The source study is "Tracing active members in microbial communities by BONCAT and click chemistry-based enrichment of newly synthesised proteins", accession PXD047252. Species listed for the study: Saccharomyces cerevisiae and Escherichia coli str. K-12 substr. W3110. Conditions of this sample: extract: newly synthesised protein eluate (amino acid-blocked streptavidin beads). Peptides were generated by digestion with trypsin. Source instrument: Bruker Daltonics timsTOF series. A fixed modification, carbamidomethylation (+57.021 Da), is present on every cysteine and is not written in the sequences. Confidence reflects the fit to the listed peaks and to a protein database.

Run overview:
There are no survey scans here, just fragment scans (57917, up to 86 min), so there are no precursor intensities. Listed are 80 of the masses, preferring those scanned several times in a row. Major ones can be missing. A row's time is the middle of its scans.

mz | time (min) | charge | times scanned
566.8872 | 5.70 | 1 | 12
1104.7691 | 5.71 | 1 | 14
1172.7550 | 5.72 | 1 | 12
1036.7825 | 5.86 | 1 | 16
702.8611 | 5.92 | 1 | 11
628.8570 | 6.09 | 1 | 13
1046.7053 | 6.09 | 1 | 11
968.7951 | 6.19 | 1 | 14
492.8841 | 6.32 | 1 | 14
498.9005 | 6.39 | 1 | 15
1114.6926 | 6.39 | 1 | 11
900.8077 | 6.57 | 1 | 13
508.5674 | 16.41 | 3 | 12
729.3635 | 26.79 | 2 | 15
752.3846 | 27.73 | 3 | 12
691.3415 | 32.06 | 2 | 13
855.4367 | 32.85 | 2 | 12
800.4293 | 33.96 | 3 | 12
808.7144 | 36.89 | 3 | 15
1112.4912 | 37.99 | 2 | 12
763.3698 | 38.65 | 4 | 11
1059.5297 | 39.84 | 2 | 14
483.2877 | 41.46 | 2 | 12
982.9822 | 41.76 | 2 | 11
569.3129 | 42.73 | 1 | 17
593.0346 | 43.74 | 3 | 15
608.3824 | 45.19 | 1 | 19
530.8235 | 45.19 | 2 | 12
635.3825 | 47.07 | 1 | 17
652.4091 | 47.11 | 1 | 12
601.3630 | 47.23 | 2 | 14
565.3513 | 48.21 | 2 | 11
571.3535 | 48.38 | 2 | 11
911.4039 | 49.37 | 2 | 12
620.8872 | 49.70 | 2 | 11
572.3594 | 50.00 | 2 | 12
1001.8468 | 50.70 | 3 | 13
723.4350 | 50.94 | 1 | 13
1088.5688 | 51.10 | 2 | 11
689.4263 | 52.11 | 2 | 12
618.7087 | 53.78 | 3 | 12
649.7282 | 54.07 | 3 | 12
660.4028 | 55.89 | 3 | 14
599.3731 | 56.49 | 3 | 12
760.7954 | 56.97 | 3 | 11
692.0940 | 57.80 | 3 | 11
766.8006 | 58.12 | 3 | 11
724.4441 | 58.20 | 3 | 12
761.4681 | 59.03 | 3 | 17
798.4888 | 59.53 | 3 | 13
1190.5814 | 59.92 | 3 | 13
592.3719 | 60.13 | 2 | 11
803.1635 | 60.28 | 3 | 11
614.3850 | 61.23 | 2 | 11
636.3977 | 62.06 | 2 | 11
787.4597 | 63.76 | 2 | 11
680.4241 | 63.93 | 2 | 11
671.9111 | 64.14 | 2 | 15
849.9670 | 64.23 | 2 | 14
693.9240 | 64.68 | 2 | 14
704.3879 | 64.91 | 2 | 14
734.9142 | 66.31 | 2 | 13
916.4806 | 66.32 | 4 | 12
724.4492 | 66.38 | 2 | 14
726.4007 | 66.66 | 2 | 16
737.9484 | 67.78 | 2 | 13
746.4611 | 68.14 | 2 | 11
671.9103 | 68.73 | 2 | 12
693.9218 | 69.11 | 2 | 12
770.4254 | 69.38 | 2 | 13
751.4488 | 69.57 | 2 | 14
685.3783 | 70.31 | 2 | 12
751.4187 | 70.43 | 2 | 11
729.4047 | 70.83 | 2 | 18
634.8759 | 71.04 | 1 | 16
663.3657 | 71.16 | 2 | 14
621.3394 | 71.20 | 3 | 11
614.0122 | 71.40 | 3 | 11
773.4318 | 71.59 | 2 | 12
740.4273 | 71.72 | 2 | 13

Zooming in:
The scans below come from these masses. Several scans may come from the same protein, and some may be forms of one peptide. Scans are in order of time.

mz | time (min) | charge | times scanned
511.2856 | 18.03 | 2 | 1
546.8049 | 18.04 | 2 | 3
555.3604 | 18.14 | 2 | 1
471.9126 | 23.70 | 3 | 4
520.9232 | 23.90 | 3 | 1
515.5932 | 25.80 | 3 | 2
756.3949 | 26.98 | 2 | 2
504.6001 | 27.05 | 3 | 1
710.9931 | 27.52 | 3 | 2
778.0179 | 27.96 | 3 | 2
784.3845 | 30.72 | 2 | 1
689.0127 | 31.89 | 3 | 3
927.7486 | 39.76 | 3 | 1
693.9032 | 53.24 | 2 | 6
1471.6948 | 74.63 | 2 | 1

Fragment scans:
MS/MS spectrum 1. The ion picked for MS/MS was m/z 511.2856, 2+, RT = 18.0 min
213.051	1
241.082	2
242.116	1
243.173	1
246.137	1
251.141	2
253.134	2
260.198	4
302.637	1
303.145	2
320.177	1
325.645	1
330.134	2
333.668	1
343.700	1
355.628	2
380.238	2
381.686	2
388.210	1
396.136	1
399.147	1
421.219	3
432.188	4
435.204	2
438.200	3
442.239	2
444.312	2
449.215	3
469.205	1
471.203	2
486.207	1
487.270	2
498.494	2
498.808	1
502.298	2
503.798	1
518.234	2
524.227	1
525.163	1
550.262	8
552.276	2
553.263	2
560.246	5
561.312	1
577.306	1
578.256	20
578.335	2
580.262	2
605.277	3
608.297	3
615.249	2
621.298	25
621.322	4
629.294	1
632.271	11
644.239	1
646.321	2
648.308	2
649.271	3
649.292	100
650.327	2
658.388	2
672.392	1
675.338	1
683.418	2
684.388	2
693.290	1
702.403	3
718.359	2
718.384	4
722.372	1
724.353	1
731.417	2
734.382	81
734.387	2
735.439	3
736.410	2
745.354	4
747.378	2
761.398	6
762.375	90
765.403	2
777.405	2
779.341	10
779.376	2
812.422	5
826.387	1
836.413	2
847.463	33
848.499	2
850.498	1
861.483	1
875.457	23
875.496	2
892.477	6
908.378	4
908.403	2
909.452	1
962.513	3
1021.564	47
Peaks accounted for: 243.173 [y2-NH3], 260.198 [y2], 303.145 [b2-NH3], 320.177 [b2], 381.686 [b6++], 421.219 [a3], 432.188 [b3-NH3], 444.312 [y4], 449.215 [b3], 550.262 [a4], 560.246 [b4-H2O], 578.256 [b4], 621.298 [a5], 632.271 [b5-NH3], 649.292 [b5], 684.388 [y6-H2O], 702.403 [y6], 734.382 [a6], 745.354 [b6-NH3], 762.375 [b6], 847.463 [a7], 875.457 [b7], 1021.564 [prec]
Candidate: YREEAIIK (near certain)

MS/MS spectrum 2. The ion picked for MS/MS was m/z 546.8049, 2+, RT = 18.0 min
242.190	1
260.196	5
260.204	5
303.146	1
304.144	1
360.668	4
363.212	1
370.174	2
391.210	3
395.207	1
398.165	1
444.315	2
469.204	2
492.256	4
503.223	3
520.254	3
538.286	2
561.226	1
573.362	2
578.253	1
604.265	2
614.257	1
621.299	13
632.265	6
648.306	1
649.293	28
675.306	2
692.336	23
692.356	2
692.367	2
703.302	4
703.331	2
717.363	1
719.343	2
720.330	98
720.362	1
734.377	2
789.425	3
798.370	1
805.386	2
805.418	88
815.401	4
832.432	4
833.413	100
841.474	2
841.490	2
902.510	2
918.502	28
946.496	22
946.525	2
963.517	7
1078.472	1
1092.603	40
Relative to scan 1, this peptide measures about 71.04 Da heavier. The peaks in common include that scan's y2 and y4. Shifted by that mass: that scan's b2 to 391.210 (b3 here), b3 to 520.254 (b4 here), b4 to 649.293 (b5 here), b5 to 720.330 (b6 here), b6 to 833.413 (b7 here).
Peaks accounted for: 260.196 [y2], 360.668 [b6++], 363.212 [a3], 391.210 [b3], 444.315 [y4], 492.256 [a4], 503.223 [b4-NH3], 520.254 [b4], 538.286 [prec-NH3++], 573.362 [y5], 578.253 [internal YREE], 621.299 [a5], 632.265 [b5-NH3], 649.293 [b5], 692.336 [a6], 703.302 [b6-NH3], 720.330 [b6], 805.418 [a7], 815.401 [b7-H2O], 833.413 [b7], 841.474 [y7-NH3], 918.502 [a8], 946.496 [b8], 1092.603 [prec]
Candidate: AYREEAIIK (near certain)

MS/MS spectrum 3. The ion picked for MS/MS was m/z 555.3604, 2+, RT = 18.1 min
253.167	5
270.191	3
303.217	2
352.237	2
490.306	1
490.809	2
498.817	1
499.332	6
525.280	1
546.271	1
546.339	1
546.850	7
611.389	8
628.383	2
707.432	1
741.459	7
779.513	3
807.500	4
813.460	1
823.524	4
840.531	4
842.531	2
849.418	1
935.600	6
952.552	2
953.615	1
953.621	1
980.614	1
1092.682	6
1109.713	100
Peaks accounted for: 253.167 [b2-NH3], 270.191 [b2], 303.217 [y2], 352.237 [b3-NH3], 490.306 [y8-NH3++], 498.817 [y8++], 499.332 [y4], 546.850 [prec-NH3++], 611.389 [b5], 628.383 [y5], 741.459 [y6], 779.513 [a7], 807.500 [b7], 840.531 [y7], 935.600 [b8], 1109.713 [prec]
Candidate: IRVIEPVKR (near certain)

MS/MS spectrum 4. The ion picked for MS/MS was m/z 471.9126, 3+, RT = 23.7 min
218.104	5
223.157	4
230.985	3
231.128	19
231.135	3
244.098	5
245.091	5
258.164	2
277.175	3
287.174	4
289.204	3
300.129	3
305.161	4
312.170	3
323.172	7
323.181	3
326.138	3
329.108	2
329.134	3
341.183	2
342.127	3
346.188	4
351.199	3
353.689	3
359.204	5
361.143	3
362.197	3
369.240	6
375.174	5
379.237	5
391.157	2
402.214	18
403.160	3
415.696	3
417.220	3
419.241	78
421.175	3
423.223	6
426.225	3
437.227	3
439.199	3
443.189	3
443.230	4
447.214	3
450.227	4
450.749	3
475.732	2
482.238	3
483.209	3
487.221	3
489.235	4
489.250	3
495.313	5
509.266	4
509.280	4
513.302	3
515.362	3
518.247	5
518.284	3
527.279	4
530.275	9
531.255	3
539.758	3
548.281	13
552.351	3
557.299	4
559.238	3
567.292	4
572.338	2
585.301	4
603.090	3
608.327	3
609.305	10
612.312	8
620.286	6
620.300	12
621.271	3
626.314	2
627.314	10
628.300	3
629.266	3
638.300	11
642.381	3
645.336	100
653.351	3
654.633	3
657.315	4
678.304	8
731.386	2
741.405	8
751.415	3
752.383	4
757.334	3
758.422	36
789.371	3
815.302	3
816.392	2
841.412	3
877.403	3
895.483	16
Peaks accounted for: 244.098 [b2], 305.161 [y2-NH3], 323.172 [y5++], 391.157 [b3], 402.214 [y3-NH3], 419.241 [y3], 489.250 [b8-H2O++], 530.275 [y4-H2O], 531.255 [y4-NH3], 548.281 [y4], 638.300 [b5-H2O], 645.336 [y5], 741.405 [y6-NH3], 752.383 [b6-NH3], 758.422 [y6], 895.483 [y7]
Candidate: ENFKHLPEPFR (near certain)

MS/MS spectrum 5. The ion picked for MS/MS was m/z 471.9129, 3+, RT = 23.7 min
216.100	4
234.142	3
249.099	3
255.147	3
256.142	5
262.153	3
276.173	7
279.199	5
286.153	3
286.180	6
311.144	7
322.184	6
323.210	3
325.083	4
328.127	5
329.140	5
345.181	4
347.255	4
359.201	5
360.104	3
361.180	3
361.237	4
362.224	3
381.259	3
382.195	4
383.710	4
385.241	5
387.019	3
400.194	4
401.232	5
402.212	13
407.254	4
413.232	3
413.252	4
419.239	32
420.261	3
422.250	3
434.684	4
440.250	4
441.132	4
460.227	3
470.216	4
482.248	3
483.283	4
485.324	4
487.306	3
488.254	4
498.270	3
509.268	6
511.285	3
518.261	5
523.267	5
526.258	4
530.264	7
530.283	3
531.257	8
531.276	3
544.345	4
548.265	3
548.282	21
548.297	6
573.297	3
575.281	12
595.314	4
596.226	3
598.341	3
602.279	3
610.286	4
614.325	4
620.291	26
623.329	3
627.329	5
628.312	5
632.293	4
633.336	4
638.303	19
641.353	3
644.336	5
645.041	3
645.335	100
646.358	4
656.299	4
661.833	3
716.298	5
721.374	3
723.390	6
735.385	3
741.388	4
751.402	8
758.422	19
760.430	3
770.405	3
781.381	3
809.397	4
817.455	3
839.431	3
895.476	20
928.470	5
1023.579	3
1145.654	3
Same precursor as scan 4 and at about the same time. Recurring here: that scan's y3, y4, y5, y6 and y7.
Peaks accounted for: 216.100 [a2], 322.184 [y2], 401.232 [y3-H2O], 402.212 [y3-NH3], 413.232 [internal FKH], 419.239 [y3], 531.257 [y4-NH3], 548.282 [y4], 627.329 [y5-H2O], 628.312 [y5-NH3], 638.303 [b5-H2O], 645.335 [y5], 741.388 [y6-NH3], 758.422 [y6], 895.476 [y7], 1023.579 [y8]
Candidate: ENFKHLPEPFR (near certain)

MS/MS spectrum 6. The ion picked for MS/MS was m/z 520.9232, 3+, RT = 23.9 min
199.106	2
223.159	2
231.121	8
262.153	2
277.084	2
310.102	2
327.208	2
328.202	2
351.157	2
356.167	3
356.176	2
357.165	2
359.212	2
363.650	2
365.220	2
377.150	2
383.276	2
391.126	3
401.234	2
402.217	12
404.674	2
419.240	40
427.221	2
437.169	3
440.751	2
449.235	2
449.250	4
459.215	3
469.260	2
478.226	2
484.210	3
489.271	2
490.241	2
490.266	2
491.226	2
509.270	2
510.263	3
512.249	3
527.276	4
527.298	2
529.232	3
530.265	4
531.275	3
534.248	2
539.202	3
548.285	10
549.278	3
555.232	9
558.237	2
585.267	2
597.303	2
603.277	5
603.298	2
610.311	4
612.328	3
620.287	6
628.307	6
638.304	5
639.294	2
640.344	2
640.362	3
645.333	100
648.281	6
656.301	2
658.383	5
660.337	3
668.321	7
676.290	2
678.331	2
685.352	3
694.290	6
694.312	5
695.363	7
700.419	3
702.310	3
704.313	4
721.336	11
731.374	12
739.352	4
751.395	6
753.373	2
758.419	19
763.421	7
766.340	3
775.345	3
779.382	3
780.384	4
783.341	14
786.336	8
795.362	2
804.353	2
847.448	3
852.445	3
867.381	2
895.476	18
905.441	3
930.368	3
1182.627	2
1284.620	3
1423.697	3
Relative to scan 5, the neutral mass is about 147.03 Da heavier. Recurring here: scan 5's y3, y4, y5, y6 and y7.
Peaks accounted for: 277.084 [b2], 391.126 [b3], 402.217 [y3-NH3], 419.240 [y3], 530.265 [y4-H2O], 548.285 [y4], 620.287 [b10++], 628.307 [y5-NH3], 645.333 [y5], 648.281 [b5-H2O], 739.352 [b6-CH4SO], 758.419 [y6], 895.476 [y7]
Candidate: M(ox)ENFKHLPEPFR (near certain)

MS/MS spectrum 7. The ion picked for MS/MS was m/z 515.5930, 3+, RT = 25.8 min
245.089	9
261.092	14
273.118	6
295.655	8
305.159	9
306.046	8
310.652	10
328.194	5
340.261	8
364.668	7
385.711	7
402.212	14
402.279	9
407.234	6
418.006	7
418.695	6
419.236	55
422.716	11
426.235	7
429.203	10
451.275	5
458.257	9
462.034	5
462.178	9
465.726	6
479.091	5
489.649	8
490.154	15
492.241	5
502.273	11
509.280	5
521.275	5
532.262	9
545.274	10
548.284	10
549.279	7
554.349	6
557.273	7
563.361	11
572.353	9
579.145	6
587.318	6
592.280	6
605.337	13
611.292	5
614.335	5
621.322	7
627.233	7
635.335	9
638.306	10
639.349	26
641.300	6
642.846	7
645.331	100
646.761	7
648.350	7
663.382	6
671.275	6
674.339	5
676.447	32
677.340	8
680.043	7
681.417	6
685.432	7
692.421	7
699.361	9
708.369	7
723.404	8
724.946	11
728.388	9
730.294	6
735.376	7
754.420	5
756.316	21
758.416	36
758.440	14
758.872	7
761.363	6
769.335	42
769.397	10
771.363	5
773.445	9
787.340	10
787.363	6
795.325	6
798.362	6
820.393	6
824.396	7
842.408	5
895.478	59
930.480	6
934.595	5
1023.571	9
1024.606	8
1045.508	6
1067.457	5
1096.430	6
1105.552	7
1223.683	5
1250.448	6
Relative to scan 6, the neutral mass is about 15.99 Da lighter. Recurring here: scan 6's y3, y4, y5, y6 and y7. Moved by the same mass: scan 6's b2 to 261.092.
Peaks accounted for: 261.092 [b2], 305.159 [y2-NH3], 402.212 [y3-NH3], 419.236 [y3], 548.284 [y4], 642.846 [y10++], 645.331 [y5], 758.416 [y6], 769.335 [b6-H2O], 787.363 [b6], 895.478 [y7], 1023.571 [y8]
Candidate: MENFKHLPEPFR (near certain)

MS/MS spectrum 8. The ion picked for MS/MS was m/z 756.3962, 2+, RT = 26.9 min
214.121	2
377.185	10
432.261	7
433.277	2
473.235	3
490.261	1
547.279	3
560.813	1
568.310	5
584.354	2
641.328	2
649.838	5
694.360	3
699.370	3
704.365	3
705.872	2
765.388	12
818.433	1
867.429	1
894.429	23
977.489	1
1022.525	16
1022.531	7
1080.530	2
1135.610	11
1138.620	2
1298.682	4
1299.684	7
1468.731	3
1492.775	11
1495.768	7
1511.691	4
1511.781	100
Peaks accounted for: 214.121 [b2], 377.185 [b3], 432.261 [y4], 473.235 [b4-NH3], 490.261 [b4], 547.279 [y5], 568.310 [y10++], 641.328 [y11-NH3++], 649.838 [y11++], 694.360 [y6], 699.370 [y12++], 765.388 [y7], 818.433 [b7], 894.429 [y8], 1022.525 [y9], 1080.530 [b9], 1135.610 [y10], 1298.682 [y11], 1511.781 [prec]
Candidate: NVYIKEAFDTGVR (near certain)

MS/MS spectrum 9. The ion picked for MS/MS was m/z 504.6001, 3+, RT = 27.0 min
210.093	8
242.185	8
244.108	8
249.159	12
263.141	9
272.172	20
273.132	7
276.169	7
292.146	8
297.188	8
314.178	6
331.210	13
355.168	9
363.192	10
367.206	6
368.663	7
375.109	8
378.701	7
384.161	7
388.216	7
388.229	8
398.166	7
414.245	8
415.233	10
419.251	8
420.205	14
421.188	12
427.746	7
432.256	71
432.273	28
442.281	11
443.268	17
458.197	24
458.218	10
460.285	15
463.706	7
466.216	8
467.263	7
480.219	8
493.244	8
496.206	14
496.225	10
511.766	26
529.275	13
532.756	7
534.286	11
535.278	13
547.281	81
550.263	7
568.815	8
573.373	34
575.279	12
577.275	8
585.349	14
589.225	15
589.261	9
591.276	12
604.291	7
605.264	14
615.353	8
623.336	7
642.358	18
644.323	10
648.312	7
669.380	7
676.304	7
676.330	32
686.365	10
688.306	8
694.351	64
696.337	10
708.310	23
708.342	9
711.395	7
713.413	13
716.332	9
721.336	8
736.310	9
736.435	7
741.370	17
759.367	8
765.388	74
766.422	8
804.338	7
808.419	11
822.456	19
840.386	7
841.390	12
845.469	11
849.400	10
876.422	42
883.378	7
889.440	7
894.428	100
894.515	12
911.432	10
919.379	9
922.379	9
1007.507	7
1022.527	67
Same neutral mass as scan 8, in a different charge state and at about the same time. The peaks in common include that scan's y4, y5, y6, y7, y8 and y9.
Peaks accounted for: 242.185 [internal IK], 263.141 [internal VY], 314.178 [y3-NH3], 331.210 [y3], 414.245 [y4-H2O], 415.233 [y4-NH3], 432.256 [y4], 511.766 [y9++], 529.275 [y5-H2O], 547.281 [y5], 694.351 [y6], 765.388 [y7], 876.422 [y8-H2O], 894.428 [y8], 1022.527 [y9]
Candidate: NVYIKEAFDTGVR (near certain)

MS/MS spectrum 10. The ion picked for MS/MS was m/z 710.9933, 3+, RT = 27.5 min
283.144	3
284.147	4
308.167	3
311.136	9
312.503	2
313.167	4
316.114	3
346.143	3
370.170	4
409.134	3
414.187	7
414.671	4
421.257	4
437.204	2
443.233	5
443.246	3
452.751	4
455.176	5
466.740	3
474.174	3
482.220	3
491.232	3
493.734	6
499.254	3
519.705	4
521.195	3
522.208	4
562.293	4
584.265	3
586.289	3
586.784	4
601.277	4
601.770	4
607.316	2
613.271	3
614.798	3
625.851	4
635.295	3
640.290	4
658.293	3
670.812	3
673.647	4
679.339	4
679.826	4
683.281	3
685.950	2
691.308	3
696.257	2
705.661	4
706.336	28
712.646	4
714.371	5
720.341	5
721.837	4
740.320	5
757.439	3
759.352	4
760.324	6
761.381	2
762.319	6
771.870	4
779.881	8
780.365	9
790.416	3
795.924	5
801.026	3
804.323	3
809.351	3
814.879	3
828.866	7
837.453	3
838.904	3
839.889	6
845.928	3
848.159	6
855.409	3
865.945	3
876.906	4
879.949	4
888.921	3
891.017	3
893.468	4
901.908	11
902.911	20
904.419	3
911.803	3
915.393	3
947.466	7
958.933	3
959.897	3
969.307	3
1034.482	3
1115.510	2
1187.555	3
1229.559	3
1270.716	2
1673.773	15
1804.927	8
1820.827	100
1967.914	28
Peaks accounted for: 283.144 [a2], 311.136 [b2], 586.289 [y10++], 614.798 [y11++], 706.336 [y6], 720.341 [y13-H2O++], 779.881 [y14++], 828.866 [y15-NH3++], 901.908 [y16-H2O++], 947.466 [y8], 1673.773 [y15], 1820.827 [y16], 1967.914 [y17]
Candidate: YFFDTTQGHSQINGCTVR (likely)

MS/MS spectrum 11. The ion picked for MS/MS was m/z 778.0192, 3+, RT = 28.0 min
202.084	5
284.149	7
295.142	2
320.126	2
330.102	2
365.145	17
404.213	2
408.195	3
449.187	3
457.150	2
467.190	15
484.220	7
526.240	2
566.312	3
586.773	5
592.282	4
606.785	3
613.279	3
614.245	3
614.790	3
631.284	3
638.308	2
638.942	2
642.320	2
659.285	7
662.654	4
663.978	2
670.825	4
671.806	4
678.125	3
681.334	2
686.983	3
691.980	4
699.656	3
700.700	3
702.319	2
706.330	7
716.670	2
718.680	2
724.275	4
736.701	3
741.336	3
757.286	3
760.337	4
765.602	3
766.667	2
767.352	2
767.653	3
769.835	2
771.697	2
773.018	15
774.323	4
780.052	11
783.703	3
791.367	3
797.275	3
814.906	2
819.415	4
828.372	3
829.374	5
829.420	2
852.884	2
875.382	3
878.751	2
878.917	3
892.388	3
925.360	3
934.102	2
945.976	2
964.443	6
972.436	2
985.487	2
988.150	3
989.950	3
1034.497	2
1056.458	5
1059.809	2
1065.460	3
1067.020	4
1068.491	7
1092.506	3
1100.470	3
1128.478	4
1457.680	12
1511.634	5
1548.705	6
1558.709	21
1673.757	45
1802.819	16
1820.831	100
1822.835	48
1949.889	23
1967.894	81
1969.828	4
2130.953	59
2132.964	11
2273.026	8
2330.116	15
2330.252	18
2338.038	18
Peaks accounted for: 202.084 [b2], 295.142 [internal FF], 365.145 [b3], 592.282 [y5], 614.790 [y11++], 631.284 [a5], 659.285 [b5], 706.330 [y6], 757.286 [b6-NH3], 774.323 [b6], 819.415 [y7], 828.372 [y15-H2O++], 1034.497 [y9], 1457.680 [y13], 1558.709 [y14], 1673.757 [y15], 1802.819 [y16-H2O], 1820.831 [y16], 1949.889 [y17-H2O], 1967.894 [y17], 2130.953 [y18]
Candidate: SNYFFDTTQGHSQINGCTVR (near certain)

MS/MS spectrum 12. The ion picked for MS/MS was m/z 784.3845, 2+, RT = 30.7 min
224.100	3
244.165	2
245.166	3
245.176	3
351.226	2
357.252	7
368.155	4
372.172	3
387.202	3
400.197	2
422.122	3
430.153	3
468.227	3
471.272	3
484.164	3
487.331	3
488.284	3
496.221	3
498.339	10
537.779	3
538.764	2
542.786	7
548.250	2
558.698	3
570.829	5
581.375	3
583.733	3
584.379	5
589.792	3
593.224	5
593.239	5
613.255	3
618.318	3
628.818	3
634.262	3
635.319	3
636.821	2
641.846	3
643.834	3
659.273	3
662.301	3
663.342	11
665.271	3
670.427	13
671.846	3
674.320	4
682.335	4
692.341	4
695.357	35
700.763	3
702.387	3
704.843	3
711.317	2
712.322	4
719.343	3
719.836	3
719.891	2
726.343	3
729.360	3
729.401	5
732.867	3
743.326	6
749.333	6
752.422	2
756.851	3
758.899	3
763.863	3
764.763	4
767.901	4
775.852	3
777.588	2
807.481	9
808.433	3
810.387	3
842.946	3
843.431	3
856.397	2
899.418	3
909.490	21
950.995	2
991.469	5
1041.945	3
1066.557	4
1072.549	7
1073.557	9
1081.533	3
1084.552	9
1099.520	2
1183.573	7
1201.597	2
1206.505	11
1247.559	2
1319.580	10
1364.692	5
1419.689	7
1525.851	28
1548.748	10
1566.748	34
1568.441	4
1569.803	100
Peaks accounted for: 368.155 [b3], 496.221 [b4], 659.273 [b5], 682.335 [y11++], 695.357 [y6], 808.433 [y7], 856.397 [b7-NH3], 909.490 [y8], 1072.549 [y9], 1183.573 [y10-NH3], 1319.580 [b11-NH3]
Candidate: FGYQYTIPTHQGR (near certain)

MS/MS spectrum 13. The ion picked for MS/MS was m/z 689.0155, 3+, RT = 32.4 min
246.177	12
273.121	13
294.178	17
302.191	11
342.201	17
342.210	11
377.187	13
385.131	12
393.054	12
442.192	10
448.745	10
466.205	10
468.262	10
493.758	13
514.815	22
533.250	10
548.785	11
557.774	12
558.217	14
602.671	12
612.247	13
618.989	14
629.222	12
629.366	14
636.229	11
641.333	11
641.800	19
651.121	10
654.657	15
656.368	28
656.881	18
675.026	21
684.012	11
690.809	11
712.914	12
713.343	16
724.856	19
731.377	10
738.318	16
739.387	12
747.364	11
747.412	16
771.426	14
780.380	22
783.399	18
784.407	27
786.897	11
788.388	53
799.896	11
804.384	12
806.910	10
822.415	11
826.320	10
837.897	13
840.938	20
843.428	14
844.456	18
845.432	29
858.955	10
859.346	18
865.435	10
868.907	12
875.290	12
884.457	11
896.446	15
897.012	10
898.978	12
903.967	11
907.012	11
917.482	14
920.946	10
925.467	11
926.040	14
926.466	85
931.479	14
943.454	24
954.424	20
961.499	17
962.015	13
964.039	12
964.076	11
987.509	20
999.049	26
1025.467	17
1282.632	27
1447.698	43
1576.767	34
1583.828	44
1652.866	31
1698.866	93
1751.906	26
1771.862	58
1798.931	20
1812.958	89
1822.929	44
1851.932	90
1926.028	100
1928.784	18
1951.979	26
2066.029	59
Relative to scan 9, this peptide measures about 553.25 Da heavier. Shifted by that mass, divided by the ion's charge: that scan's y3 to 884.457 (y7 here), y8 to 1447.698 (y12 here), y9++ to 788.388 (y13++ here).
Peaks accounted for: 294.178 [y2], 377.187 [b3], 747.412 [b6], 788.388 [y13++], 884.457 [y7], 926.466 [y15++], 1447.698 [y12], 1771.862 [b15], 1851.932 [y15]
Candidate: NVYIKEAFDTGVRYDFK (very likely)

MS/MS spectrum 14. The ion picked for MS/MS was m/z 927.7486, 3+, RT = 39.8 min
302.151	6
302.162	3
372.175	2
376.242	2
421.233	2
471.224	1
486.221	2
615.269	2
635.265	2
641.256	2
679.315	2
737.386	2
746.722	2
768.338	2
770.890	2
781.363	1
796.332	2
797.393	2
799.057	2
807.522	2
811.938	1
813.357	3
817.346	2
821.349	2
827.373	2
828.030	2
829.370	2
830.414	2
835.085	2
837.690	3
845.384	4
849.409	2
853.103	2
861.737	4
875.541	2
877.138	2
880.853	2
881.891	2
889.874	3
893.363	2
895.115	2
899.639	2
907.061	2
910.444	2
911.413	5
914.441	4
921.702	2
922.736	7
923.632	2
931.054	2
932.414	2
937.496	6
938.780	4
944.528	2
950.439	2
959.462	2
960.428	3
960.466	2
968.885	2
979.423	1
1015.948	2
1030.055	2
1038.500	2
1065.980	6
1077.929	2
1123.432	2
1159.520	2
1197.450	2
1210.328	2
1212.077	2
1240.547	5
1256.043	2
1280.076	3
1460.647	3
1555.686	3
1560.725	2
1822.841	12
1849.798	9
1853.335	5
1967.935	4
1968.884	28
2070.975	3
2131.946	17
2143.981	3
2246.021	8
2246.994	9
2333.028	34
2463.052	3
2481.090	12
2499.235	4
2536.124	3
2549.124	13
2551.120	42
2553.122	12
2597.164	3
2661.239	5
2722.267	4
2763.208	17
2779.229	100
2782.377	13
Peaks accounted for: 302.151 [b3], 679.315 [y12++], 796.332 [b7-NH3], 813.357 [b7], 827.373 [y21+++], 829.370 [y15-NH3++], 911.413 [y16++], 960.428 [b8], 1240.547 [y21++], 1968.884 [y17], 2131.946 [y18], 2246.021 [y19], 2246.994 [b20], 2333.028 [y20], 2463.052 [y21-NH3], 2551.120 [y22]
Candidate: MVAFSNYFFDTTQGHSQIN(deam)GCTVR (likely)

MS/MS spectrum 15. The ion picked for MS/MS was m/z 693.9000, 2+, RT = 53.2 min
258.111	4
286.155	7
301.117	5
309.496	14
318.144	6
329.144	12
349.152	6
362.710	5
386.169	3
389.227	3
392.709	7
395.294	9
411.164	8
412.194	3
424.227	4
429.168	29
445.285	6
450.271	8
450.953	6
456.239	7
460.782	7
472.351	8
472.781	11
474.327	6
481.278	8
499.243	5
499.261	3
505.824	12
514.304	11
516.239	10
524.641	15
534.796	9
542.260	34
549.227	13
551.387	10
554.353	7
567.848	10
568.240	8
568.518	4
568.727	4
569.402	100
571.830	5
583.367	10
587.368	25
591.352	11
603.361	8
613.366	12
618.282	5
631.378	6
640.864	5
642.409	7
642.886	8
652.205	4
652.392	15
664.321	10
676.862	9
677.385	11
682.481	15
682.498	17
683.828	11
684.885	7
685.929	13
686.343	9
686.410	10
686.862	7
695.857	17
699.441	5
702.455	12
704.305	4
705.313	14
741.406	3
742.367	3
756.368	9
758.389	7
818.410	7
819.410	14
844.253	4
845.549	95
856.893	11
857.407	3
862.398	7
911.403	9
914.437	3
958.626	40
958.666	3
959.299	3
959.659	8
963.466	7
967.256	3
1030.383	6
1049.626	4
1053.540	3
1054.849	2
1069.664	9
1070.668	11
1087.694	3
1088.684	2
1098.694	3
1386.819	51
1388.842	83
Peaks accounted for: 301.117 [b3], 329.144 [internal AEQ], 411.164 [b4-H2O], 429.168 [b4], 472.351 [y4], 542.260 [b5], 569.402 [y5], 682.481 [y6], 684.885 [prec-H2O++], 705.313 [b6], 818.410 [b7], 845.549 [y7], 958.626 [y8], 1069.664 [y9-NH3], 1070.668 [y9-NH3 13C]
Candidate: (carb)-GAEQIYIPVLIK (very likely)

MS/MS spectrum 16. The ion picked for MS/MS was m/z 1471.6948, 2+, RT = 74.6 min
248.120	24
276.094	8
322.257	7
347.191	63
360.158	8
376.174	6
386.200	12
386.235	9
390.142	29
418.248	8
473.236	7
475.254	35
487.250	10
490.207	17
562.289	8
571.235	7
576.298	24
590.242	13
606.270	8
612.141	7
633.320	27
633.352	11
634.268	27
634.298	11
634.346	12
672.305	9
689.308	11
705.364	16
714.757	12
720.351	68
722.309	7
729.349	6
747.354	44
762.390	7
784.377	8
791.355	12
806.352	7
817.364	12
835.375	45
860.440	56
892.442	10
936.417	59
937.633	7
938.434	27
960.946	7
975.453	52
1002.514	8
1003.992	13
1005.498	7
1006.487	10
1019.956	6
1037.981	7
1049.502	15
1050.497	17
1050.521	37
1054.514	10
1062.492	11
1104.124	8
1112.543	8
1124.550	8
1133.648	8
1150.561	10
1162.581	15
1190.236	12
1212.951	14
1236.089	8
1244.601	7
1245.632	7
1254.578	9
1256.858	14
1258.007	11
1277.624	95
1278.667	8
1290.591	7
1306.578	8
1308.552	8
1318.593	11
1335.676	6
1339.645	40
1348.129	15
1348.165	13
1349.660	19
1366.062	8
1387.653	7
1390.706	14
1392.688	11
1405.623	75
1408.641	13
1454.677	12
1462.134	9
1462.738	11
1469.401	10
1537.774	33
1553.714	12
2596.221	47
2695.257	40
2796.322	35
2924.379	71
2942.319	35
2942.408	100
Peaks accounted for: 248.120 [y2], 347.191 [y3], 390.142 [b4], 475.254 [y5], 576.298 [y6], 606.270 [a6], 633.320 [y7], 634.268 [b6], 720.351 [y8], 729.349 [b7-H2O], 747.354 [b7], 817.364 [y9-H2O], 835.375 [y9], 860.440 [b8], 936.417 [y10], 975.453 [b9], 1049.502 [y11], 1050.497 [y11 13C], 1062.492 [b10], 1162.581 [y12], 1277.624 [y13], 1306.578 [b12], 1390.706 [y14], 1405.623 [b13], 1537.774 [y15], 2596.221 [b25], 2695.257 [b26], 2796.322 [b27], 2942.408 [prec]
Candidate: SGMNPFLLDSEDVFIDLLTDSGTGAVTQ (near certain)

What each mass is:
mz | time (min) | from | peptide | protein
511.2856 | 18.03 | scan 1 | YREEAIIK | tnaA
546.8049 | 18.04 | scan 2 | AYREEAIIK | tnaA
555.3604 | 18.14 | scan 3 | IRVIEPVKR | tnaA
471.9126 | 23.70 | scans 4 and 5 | ENFKHLPEPFR | tnaA
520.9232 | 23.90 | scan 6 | M(ox)ENFKHLPEPFR | tnaA
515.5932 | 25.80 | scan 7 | MENFKHLPEPFR | tnaA
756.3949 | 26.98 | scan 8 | NVYIKEAFDTGVR | tnaA
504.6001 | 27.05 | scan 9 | NVYIKEAFDTGVR | tnaA
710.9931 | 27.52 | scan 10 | YFFDTTQGHSQINGCTVR (uncertain) | tnaA, if the peptide is right
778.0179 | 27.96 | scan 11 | SNYFFDTTQGHSQINGCTVR | tnaA
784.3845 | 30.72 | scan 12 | FGYQYTIPTHQGR | tnaA
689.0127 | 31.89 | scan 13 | NVYIKEAFDTGVRYDFK | tnaA
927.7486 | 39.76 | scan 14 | MVAFSNYFFDTTQGHSQIN(deam)GCTVR (uncertain) | tnaA, if the peptide is right
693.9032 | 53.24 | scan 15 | (carb)-GAEQIYIPVLIK | tnaA
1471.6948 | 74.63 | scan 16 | SGMNPFLLDSEDVFIDLLTDSGTGAVTQ | tnaA

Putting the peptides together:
- Scans 1, 2, 3, 4, 5, 6, 7, 8, 9, 11, 12, 13, 15 and 16: 11 peptides of Tryptophanase (tnaA, P0A853). These scans cover residues 1-21, 25-61, 91-115 and 132-168 of its 471 residues. Scans 10 and 14 may belong here too.